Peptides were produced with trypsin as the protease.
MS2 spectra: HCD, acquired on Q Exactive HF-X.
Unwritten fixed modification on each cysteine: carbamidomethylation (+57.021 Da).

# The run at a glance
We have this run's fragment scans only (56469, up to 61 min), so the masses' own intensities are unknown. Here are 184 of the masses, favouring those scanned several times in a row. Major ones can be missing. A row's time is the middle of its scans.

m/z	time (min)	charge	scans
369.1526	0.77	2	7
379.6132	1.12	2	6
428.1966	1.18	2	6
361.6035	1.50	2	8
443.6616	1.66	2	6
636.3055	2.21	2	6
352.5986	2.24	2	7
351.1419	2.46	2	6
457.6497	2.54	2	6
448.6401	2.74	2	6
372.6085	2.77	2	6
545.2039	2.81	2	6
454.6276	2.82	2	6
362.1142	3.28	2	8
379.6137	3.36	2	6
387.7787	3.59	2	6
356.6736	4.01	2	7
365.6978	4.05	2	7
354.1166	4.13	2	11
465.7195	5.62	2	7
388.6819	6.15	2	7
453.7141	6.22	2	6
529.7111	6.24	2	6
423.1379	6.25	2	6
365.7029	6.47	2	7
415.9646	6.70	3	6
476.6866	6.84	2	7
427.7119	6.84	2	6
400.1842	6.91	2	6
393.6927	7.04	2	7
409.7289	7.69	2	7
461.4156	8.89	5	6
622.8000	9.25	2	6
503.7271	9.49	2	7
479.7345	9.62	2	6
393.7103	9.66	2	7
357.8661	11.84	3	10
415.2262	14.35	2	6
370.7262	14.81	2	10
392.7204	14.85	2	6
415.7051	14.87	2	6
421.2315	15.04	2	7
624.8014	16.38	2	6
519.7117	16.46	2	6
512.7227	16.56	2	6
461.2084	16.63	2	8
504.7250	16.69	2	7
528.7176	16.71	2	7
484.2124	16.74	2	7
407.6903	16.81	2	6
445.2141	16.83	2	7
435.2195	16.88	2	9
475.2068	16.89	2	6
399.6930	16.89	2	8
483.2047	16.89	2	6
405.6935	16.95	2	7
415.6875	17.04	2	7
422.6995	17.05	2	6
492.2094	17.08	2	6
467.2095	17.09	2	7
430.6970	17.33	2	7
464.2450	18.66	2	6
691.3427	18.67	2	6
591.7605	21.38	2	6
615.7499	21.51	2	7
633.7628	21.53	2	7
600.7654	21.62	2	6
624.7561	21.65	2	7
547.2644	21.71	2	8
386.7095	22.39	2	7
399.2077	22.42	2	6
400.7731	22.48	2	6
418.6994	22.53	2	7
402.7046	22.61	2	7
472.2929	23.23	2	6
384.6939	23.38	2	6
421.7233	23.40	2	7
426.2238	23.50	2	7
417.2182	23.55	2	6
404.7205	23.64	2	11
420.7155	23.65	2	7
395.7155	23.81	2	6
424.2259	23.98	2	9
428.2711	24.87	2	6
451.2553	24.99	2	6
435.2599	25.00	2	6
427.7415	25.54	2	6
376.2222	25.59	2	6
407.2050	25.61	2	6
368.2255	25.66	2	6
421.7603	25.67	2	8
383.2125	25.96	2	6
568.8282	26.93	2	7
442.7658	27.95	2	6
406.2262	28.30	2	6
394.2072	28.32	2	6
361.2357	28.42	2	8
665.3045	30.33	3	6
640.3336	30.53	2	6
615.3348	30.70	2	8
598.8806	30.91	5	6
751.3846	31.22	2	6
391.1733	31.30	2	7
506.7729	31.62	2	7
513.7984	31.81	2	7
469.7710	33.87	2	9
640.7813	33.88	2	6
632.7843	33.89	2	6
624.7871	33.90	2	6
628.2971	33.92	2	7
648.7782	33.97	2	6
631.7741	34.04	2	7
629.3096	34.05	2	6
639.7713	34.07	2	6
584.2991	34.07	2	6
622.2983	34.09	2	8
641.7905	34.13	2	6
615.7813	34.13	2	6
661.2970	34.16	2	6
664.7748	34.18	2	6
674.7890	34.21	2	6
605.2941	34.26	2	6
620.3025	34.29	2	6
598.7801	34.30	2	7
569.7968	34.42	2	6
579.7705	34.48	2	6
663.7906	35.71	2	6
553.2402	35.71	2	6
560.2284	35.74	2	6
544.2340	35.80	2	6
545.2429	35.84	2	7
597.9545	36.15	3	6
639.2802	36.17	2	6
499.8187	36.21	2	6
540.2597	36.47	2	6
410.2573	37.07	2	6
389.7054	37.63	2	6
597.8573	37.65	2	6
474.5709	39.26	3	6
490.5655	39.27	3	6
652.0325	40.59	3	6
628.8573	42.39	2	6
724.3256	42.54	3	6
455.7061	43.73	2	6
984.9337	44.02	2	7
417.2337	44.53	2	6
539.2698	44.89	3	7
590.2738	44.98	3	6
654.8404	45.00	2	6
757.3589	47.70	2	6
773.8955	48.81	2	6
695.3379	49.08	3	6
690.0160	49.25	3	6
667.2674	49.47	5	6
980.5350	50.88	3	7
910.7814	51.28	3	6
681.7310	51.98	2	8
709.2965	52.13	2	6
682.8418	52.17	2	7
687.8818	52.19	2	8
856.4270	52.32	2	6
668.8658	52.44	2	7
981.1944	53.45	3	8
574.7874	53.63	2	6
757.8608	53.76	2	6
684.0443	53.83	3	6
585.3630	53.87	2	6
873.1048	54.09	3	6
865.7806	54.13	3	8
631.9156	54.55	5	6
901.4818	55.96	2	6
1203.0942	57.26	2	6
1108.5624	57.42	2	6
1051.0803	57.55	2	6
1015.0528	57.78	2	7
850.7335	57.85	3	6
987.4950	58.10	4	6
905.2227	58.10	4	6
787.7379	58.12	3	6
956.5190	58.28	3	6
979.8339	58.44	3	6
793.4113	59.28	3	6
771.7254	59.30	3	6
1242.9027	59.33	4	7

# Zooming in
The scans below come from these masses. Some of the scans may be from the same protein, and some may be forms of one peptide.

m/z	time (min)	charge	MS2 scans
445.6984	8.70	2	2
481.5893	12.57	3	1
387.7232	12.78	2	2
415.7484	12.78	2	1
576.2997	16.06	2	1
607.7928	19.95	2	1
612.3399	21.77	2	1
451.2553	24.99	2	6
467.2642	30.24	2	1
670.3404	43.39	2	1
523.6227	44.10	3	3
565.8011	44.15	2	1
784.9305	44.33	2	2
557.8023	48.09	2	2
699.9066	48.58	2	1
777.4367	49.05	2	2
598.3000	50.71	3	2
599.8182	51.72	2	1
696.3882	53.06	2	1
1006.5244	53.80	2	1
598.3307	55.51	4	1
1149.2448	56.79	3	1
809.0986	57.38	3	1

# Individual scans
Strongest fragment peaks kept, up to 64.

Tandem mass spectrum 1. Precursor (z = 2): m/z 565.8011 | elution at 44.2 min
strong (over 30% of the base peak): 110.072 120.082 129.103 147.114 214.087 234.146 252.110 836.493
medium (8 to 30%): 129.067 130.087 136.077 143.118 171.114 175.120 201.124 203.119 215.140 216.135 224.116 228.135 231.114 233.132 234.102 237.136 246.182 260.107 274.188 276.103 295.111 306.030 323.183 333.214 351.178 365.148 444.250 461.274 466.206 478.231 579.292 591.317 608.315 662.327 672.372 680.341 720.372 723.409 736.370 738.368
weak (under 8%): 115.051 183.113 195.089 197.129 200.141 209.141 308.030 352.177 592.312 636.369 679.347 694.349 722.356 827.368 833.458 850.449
Fragment matches:
  147.114 y1
  246.182 y2
  636.369 y5
  723.409 y6
  836.493 y7
  295.111 b2
  129.103 y1-18
  130.087 y1-17
  231.114 b2-64
  365.148 internal-SYN
  478.231 internal-ISYN
  120.082 imm F
  136.077 imm Y
Peptide candidates: {"FM(ox)ISYNLVK": "confident"}

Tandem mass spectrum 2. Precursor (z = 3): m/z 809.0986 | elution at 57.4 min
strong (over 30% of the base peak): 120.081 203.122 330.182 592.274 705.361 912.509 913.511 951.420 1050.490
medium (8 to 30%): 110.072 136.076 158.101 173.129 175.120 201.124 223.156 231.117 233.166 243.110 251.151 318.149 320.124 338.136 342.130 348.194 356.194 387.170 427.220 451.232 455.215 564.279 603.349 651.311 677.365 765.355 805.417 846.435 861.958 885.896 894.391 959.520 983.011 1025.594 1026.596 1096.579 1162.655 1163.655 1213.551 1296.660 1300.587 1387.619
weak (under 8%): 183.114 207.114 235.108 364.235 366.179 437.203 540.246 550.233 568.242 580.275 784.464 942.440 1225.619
Fragment matches: -
Peptide candidates: not identified

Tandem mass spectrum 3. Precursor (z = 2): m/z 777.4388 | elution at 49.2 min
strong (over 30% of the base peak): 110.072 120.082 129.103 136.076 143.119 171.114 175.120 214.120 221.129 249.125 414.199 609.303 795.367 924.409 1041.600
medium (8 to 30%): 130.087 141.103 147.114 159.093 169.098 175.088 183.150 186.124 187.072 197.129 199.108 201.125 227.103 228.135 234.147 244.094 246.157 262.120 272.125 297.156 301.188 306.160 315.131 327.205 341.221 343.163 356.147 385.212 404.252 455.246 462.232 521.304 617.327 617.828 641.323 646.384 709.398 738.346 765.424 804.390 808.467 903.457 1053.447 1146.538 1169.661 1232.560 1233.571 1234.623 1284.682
Fragment matches:
  147.114 y1
  234.147 y2
  404.252 y4
  646.384 y6
  1041.600 y10
  521.304 y10^2
  1169.661 y12
  1284.682 y13
  171.114 b2
  385.212 b4
  129.103 y1-18
  130.087 y1-17
  143.119 a2
  244.094 internal-DGA
  272.125 internal-VDG
  297.156 internal-PAQ
  341.221 internal-QVL
  343.163 internal-VDGA
Peptide candidates: {"AVVDGAPAQVLEAVSK": "confident"}
Likely interfering peptide: AFVHWYVGEGMEEGEFSEAR (3+, m/z 777.35): y1 175.120, y2 246.157, b4 455.246, y4 462.232, y5 609.303, b5 641.323, y6 738.346, y7 795.367, b6 804.390, b7 903.457, y8 924.409, b10 1146.538

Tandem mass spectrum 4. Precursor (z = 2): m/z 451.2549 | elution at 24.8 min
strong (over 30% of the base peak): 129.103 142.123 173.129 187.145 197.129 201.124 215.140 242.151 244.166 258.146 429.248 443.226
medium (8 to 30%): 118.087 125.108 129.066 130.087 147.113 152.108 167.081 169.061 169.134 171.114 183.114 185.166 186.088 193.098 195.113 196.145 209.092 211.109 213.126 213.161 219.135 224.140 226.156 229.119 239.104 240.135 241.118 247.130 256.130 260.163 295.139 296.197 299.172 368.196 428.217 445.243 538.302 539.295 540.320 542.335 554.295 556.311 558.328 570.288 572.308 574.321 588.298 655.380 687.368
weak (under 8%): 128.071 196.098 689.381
Fragment matches: -
Peptide candidates: unassigned

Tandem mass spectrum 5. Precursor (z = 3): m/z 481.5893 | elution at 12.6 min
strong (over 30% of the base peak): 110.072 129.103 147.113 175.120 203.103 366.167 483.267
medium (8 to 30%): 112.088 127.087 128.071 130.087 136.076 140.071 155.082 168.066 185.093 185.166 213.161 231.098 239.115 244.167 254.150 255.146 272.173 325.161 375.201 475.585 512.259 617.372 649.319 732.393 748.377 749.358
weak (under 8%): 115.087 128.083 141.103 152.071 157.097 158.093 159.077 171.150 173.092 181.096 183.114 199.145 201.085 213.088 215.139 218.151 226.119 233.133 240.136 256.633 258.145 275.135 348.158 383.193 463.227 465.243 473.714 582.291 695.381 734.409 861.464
Fragment matches:
  175.120 y1
  375.201 y3
  512.259 y4
  256.633 y4^2
  649.319 y5
  325.161 y5^2
  748.377 y6
  861.464 y7
  239.115 b2
  582.291 b5
  695.381 b6
  158.093 y1-17
  475.585 prec-18^3
  110.072 imm H
  112.088 imm R-17
Peptide candidates: {"HTTEILVHHAER": "confident"}

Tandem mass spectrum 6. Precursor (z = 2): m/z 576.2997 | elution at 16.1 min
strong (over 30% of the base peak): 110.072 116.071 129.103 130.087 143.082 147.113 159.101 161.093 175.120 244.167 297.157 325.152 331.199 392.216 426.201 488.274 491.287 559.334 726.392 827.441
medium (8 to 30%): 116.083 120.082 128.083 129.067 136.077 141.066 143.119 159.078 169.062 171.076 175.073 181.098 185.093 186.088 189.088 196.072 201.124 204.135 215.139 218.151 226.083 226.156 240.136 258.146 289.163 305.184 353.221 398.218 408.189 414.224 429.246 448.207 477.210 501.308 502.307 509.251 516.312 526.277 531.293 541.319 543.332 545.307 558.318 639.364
Fragment matches:
  147.113 y1
  204.135 y2
  398.218 y4
  526.277 y5
  639.364 y6
  726.392 y7
  827.441 y8
  414.224 y8^2
  169.062 b2
  226.083 b3
  325.152 b4
  426.201 b5
  129.103 y1-18
  130.087 y1-17
  509.251 y5-17
  408.189 b5-18
  141.066 a2
  297.157 a4
  240.136 internal-GVT-18
  258.146 internal-GVT
  110.072 imm H
Peptide candidates: {"AN(-nh3)GVTSLQGHGK": "likely"}

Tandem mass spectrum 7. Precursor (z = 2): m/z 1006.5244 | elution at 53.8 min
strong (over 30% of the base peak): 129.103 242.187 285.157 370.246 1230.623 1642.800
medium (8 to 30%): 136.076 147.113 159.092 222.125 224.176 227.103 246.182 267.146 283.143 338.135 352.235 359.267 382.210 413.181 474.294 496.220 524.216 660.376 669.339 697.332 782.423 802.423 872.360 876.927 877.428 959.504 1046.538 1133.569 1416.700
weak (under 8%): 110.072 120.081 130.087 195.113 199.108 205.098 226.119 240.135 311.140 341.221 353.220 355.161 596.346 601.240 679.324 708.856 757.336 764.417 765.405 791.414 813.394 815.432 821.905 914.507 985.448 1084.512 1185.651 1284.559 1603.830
Fragment matches:
  147.113 y1
  246.182 y2
  359.267 y3
  474.294 y4
  660.376 y5
  791.414 y6
  959.504 y8
  1046.538 y9
  1133.569 y10
  1230.623 y11
  1416.700 y12
  708.856 y12^2
  1642.800 y14
  821.905 y14^2
  242.187 b2
  370.246 b3
  596.346 b5
  782.423 b6
  129.103 y1-18
  130.087 y1-17
  813.394 y14-17^2
  876.927 y15-18^2
  877.428 y15-17^2
  224.176 b2-18
  352.235 b3-18
  353.220 b3-17
  764.417 b6-18
  199.108 internal-PE-28
  226.119 internal-QP
  227.103 internal-PE
  355.161 internal-QPE
  413.181 internal-PEW
  159.092 imm W
Peptide candidates: {"IKQPEWPSSPAMWDLVK": "confident"}

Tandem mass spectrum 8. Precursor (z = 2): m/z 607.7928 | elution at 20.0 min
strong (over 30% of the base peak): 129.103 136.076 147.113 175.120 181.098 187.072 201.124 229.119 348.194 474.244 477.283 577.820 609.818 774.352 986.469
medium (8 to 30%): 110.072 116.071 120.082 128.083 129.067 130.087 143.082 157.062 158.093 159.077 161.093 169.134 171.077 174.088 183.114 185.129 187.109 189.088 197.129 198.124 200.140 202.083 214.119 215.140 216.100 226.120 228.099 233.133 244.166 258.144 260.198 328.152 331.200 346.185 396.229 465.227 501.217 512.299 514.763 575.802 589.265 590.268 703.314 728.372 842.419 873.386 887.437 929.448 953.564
Fragment matches:
  175.120 y1
  512.299 y4
  728.372 y6
  842.419 y7
  929.448 y8
  465.227 y8^2
  514.763 y9^2
  187.072 b2
  158.093 y1-17
  159.077 a2
  258.144 a3
  110.072 imm H
Peptide candidates: {"GEVSNSEHSLR": "probable"}

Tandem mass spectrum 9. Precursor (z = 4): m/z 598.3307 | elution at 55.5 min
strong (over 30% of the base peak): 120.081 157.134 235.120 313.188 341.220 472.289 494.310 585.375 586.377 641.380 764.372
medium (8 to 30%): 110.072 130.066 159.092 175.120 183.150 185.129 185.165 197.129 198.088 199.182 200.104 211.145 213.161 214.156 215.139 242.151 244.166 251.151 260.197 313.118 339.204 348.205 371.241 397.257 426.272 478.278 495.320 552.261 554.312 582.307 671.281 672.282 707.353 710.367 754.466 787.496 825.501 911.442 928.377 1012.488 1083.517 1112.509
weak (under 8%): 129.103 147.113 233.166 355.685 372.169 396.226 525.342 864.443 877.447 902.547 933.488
Fragment matches:
  147.113 y1
  260.197 y2
  397.257 y3
  494.310 y4
  641.380 y5
  754.466 y6
  825.501 y7
  933.488 y16^2
  185.129 b2
  313.188 b3
  426.272 b4
  525.342 b5
  129.103 y1-18
  157.134 a2
  341.220 internal-QLV
  348.205 internal-PHL
  110.072 imm H
  120.081 imm F
Peptide candidates: {"LAQLVINGEHDDFLALFPHLK": "confident"}

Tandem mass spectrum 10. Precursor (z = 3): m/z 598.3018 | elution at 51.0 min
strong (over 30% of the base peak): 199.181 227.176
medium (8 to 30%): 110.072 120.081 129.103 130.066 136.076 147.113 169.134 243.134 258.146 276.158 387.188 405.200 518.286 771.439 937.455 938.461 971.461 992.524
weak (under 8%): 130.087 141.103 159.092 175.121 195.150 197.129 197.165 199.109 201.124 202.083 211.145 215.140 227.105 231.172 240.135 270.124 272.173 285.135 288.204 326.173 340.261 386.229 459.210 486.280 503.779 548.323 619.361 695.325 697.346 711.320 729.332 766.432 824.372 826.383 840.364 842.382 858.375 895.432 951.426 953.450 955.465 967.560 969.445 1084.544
Fragment matches:
  175.121 y1
  272.173 y2
  548.323 y4
  619.361 y5
  766.432 y6
  992.524 y8
  110.072 imm H
  120.081 imm F
  136.076 imm Y
  159.092 imm W
Peptide candidates: {"QWTTFHPEFAYLPR": "probable"}

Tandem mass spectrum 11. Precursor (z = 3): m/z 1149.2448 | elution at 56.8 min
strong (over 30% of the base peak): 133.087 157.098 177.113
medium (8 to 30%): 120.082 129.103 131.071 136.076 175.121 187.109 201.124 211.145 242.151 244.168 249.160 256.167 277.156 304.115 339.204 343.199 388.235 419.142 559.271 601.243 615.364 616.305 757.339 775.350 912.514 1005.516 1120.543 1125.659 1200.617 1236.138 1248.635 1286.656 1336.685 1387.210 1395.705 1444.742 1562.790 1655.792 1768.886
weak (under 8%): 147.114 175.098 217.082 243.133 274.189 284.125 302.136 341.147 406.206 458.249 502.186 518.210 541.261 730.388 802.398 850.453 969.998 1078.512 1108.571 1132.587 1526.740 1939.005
Fragment matches:
  175.121 y1
  274.189 y2
  388.235 y3
  615.364 y5
  730.388 y6
  1005.516 y8
  1120.543 y9
  1248.635 y10
  1395.705 y11
  1526.740 y12
  1655.792 y13
  1768.886 y14
  1939.005 y16
  969.998 y16^2
  1200.617 y20^2
  1236.138 y21^2
  1286.656 y22^2
  157.098 b2
  256.167 b3
  343.199 b4
  559.271 b6
  775.350 b8
  616.305 y10-17^2
  541.261 b6-18
  757.339 b8-18
  129.103 a2
  187.109 internal-VS
  201.124 internal-TV
  217.082 internal-DT
  243.133 internal-IE
  249.160 internal-YL-28
  277.156 internal-YL
  284.125 internal-VSD-18
  302.136 internal-VSD
  304.115 internal-SDT
  419.142 internal-SDTD
  120.082 imm F
  136.076 imm Y
Peptide candidates: {"GVVSDTDTVTAANYLGLIEMFKDQFDNINVR": "confident"}

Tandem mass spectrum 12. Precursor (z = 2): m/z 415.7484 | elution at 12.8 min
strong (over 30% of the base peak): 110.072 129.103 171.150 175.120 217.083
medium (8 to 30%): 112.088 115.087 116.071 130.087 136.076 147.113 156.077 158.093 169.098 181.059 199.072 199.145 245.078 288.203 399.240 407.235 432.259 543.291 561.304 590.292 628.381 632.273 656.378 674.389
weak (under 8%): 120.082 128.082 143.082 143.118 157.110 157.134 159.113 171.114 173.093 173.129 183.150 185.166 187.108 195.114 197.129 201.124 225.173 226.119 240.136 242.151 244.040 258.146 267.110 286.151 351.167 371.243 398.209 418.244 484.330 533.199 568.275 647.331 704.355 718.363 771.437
Fragment matches:
  175.120 y1
  288.203 y2
  432.259 y4
  561.304 y5
  674.389 y6
  399.240 b3
  543.291 b5
  656.378 b6
  157.110 y1-18
  158.093 y1-17
  371.243 a3
  628.381 a6
  407.235 prec-17^2
  240.136 internal-SGL-18
  258.146 internal-SGL
  112.088 imm R-17
Peptide candidates: {"RLESGLR": "probable"}

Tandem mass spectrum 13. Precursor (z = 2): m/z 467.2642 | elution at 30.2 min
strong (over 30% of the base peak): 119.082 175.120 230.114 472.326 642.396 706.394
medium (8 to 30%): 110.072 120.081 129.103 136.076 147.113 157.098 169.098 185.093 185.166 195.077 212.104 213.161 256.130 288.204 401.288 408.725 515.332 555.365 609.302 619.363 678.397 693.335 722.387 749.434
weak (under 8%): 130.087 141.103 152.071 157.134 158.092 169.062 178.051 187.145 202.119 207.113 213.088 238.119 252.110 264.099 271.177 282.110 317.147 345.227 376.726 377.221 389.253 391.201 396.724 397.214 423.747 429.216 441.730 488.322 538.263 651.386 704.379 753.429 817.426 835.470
Fragment matches:
  175.120 y1
  288.204 y2
  345.227 y3
  515.332 y5
  678.397 y6
  749.434 y7
  423.747 y8^2
  185.093 b2
  256.130 b3
  158.092 y1-17
  271.177 y2-17
  238.119 b3-18
  157.098 a2
  391.201 internal-YGLG
  136.076 imm Y
Peptide candidates: {"SPAYGLGLR": "confident"}

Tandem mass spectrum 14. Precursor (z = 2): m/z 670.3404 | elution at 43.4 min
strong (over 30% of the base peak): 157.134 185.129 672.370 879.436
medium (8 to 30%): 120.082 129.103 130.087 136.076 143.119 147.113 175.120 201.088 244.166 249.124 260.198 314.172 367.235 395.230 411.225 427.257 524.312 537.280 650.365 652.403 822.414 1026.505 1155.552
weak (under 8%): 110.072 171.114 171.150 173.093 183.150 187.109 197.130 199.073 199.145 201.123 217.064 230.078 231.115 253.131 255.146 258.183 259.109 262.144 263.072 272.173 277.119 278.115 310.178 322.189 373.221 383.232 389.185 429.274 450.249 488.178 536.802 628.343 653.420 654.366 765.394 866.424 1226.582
Fragment matches:
  175.120 y1
  322.189 y2
  450.249 y3
  537.280 y4
  650.365 y5
  765.394 y6
  822.414 y7
  879.436 y8
  1026.505 y9
  1155.552 y10
  1226.582 y11
  185.129 b2
  314.172 b3
  157.134 a2
  230.078 internal-GGD
  120.082 imm F
Peptide candidates: {"LAEFGGDISQFR": "confident"}

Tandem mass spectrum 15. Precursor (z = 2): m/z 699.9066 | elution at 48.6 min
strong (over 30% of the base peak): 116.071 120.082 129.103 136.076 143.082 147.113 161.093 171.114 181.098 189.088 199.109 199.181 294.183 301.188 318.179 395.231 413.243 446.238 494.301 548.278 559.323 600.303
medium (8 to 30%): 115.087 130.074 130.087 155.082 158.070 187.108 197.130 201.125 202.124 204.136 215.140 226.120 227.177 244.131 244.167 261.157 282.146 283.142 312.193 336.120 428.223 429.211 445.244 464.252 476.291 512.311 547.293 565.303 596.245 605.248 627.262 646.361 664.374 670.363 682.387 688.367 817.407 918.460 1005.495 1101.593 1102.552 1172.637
Fragment matches:
  1101.593 y10
  1172.637 y11
  227.177 b2
  199.181 a2
Peptide candidates: {"LLAADGEQLLLSR": "possible"}

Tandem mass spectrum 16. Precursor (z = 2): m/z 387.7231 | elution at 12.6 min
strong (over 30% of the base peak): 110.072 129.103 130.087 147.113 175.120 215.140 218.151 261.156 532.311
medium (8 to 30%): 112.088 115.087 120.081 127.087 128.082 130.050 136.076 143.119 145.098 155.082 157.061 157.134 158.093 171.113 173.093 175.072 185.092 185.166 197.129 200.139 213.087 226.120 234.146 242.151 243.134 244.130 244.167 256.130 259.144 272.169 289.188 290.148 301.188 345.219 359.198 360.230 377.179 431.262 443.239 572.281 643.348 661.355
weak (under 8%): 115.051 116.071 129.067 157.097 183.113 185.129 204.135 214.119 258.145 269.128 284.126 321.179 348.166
Fragment matches:
  147.113 y1
  261.156 y2
  360.230 y3
  431.262 y4
  532.311 y5
  661.355 y6
  243.134 b2
  129.103 y1-18
  130.087 y1-17
  244.130 y2-17
  258.145 y5-17^2
  643.348 y6-18
  215.140 a2
Peptide candidates: {"IETAVNK": "confident"}

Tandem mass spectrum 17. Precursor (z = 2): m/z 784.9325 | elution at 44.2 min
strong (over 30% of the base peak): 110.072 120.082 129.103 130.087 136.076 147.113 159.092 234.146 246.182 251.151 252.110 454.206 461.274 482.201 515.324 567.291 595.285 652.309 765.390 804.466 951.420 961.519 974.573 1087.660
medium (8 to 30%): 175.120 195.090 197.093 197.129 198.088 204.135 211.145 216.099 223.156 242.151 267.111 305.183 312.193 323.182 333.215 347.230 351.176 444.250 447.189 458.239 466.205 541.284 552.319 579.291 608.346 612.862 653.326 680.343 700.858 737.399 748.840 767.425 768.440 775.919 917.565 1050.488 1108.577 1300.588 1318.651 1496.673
Fragment matches:
  147.113 y1
  246.182 y2
  347.230 y3
  461.274 y4
  608.346 y5
  804.466 y7
  974.573 y9
  1087.660 y10
  612.862 y11^2
  216.099 b3
  482.201 b5
  595.285 b6
  652.309 b7
  765.390 b8
  961.519 b10
  1108.577 b11
  129.103 y1-18
  130.087 y1-17
  444.250 y4-17
  198.088 b3-18
  454.206 a5
  567.291 a6
  737.399 a8
  775.919 prec-18^2
  197.129 internal-PV
  211.145 internal-LP
  223.156 internal-HL-28
  251.151 internal-HL
  267.111 internal-EH
  458.239 internal-PVFN
  110.072 imm H
  120.082 imm F
Peptide candidates: {"GGTEHLGLPVFNTVK": "confident"}

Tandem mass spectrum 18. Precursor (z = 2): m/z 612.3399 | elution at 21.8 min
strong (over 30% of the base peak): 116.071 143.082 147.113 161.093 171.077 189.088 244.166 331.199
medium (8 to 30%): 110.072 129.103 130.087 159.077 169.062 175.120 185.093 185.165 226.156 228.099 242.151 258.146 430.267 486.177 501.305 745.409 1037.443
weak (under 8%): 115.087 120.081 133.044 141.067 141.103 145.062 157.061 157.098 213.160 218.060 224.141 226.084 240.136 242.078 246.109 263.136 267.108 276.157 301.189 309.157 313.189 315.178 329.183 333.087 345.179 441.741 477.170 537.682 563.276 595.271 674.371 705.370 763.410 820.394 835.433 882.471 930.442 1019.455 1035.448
Fragment matches:
  147.113 y1
  276.157 y2
  674.371 y6
  745.409 y7
  882.471 y8
  441.741 y8^2
  213.160 b2
  835.433 b8
  129.103 y1-18
  130.087 y1-17
  258.146 y2-18
  185.165 a2
  110.072 imm H
Peptide candidates: {"VIEHAVADLEK": "probable"}

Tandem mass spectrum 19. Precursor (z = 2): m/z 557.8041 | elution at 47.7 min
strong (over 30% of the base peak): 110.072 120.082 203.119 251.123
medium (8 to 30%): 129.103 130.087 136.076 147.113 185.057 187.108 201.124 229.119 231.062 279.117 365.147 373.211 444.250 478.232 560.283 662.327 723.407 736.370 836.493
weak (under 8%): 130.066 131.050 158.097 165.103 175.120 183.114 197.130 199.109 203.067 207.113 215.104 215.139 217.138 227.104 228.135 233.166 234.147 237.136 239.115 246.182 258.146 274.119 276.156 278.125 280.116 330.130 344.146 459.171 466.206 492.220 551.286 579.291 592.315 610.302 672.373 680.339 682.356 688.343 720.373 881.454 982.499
Compared with scan 1, the neutral mass is about 15.99 Da lighter. Shared peaks include scan 1's y1, y2, y6 and y7. Shifted by that mass: that scan's b2 to 279.117.
Fragment matches:
  147.113 y1
  246.182 y2
  723.407 y6
  836.493 y7
  279.117 b2
  129.103 y1-18
  130.087 y1-17
  251.123 a2
  365.147 internal-SYN
  478.232 internal-ISYN
  120.082 imm F
  136.076 imm Y
Peptide candidates: {"FMISYNLVK": "confident"}

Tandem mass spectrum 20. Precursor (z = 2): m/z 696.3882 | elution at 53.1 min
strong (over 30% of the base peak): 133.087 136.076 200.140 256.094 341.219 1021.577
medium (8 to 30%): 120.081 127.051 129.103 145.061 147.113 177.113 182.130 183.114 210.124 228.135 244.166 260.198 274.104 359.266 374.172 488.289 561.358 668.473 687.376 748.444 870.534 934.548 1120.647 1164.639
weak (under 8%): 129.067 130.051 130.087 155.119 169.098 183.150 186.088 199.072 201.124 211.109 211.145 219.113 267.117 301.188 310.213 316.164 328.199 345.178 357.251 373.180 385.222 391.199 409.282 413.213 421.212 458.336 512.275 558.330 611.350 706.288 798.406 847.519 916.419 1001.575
Fragment matches:
  147.113 y1
  260.198 y2
  359.266 y3
  458.336 y4
  668.473 y6
  870.534 y8
  1001.575 y9
  1164.639 y10
  228.135 b2
  391.199 b3
  129.103 y1-18
  130.087 y1-17
  210.124 b2-18
  211.109 b2-17
  374.172 b3-17
  706.288 b6-18
  916.419 b8-18
  200.140 a2
  687.376 prec-18^2
  310.213 internal-PLV
  409.282 internal-PLVV
  136.076 imm Y
Peptide candidates: {"QVYMSDPLVVLK": "confident"}

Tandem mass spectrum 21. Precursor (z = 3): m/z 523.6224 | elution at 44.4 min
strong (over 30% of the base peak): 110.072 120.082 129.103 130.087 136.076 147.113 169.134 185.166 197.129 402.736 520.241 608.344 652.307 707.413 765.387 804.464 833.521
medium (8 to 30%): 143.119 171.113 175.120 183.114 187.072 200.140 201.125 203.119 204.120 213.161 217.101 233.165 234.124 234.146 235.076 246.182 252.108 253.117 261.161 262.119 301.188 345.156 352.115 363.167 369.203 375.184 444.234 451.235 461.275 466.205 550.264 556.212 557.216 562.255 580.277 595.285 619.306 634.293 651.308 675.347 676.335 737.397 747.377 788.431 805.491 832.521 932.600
The same neutral mass as scan 17, at another charge and at about the same time. Shared peaks include that scan's b6, b7, b8, y1, y2, y4, y5 and y7.
Fragment matches:
  147.113 y1
  246.182 y2
  461.275 y4
  608.344 y5
  707.413 y6
  804.464 y7
  402.736 y7^2
  595.285 b6
  652.307 b7
  765.387 b8
  129.103 y1-18
  130.087 y1-17
  634.293 b7-18
  747.377 b8-18
  737.397 a8
  345.156 internal-FNT-18
  363.167 internal-FNT
  110.072 imm H
  120.082 imm F
Peptide candidates: {"GGTEHLGLPVFNTVK": "confident"}

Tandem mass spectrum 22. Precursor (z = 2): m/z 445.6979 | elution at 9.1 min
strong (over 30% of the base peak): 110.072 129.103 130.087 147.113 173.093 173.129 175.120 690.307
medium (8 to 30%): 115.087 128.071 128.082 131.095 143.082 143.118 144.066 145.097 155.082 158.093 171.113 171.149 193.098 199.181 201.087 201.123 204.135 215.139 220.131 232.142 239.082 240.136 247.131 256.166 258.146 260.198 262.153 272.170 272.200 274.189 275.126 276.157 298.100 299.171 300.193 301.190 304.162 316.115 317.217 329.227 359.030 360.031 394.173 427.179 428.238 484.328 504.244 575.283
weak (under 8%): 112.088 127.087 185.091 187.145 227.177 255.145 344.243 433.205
Fragment matches:
  175.120 y1
  304.162 y2
  433.205 y3
  504.244 y4
  575.283 y5
  690.307 y6
  201.087 b2
  316.115 b3
  158.093 y1-17
  298.100 b3-18
  173.093 a2
  112.088 imm R-17
Peptide candidates: {"AEDAAEER": "probable"}

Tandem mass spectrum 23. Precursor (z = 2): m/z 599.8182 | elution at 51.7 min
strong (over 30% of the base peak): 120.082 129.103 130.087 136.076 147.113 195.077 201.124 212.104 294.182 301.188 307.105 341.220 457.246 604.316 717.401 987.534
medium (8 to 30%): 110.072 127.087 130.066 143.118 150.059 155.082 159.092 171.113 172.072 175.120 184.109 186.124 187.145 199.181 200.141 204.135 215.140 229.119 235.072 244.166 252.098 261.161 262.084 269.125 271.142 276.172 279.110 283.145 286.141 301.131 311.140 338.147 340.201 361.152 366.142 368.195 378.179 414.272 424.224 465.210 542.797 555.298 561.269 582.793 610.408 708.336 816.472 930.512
Fragment matches:
  147.113 y1
  294.182 y2
  457.246 y3
  604.316 y4
  717.401 y5
  816.472 y6
  930.512 y7
  987.534 y8
  542.797 y9^2
  212.104 b2
  269.125 b3
  129.103 y1-18
  130.087 y1-17
  276.172 y2-18
  195.077 b2-17
  252.098 b3-17
  366.142 b4-17
  465.210 b5-17
  184.109 a2
  127.087 internal-PG-28
  155.082 internal-PG
  172.072 internal-GN
  261.161 internal-LF
  271.142 internal-GNV
  283.145 internal-FY-28
  311.140 internal-FY
  368.195 internal-PGNV
  424.224 internal-LFY
  120.082 imm F
  136.076 imm Y
Peptide candidates: {"NPGNVLFYFK": "confident"}

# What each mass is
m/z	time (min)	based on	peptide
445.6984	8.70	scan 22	AEDAAEER
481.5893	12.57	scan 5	HTTEILVHHAER
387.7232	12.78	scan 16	IETAVNK
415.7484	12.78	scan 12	RLESGLR
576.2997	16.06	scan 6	AN(-nh3)GVTSLQGHGK (uncertain)
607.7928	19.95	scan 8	GEVSNSEHSLR
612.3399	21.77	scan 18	VIEHAVADLEK
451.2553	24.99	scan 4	unlabelled
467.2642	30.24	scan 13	SPAYGLGLR
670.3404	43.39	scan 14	LAEFGGDISQFR
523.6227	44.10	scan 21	GGTEHLGLPVFNTVK
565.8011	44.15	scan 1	FM(ox)ISYNLVK
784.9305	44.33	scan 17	GGTEHLGLPVFNTVK
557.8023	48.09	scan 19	FMISYNLVK
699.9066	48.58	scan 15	LLAADGEQLLLSR (uncertain)
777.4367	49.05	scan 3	AVVDGAPAQVLEAVSK
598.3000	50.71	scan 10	QWTTFHPEFAYLPR
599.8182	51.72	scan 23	NPGNVLFYFK
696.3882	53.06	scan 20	QVYMSDPLVVLK
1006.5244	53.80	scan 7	IKQPEWPSSPAMWDLVK
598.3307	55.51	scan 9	LAQLVINGEHDDFLALFPHLK
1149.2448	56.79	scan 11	GVVSDTDTVTAANYLGLIEMFKDQFDNINVR
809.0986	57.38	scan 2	unlabelled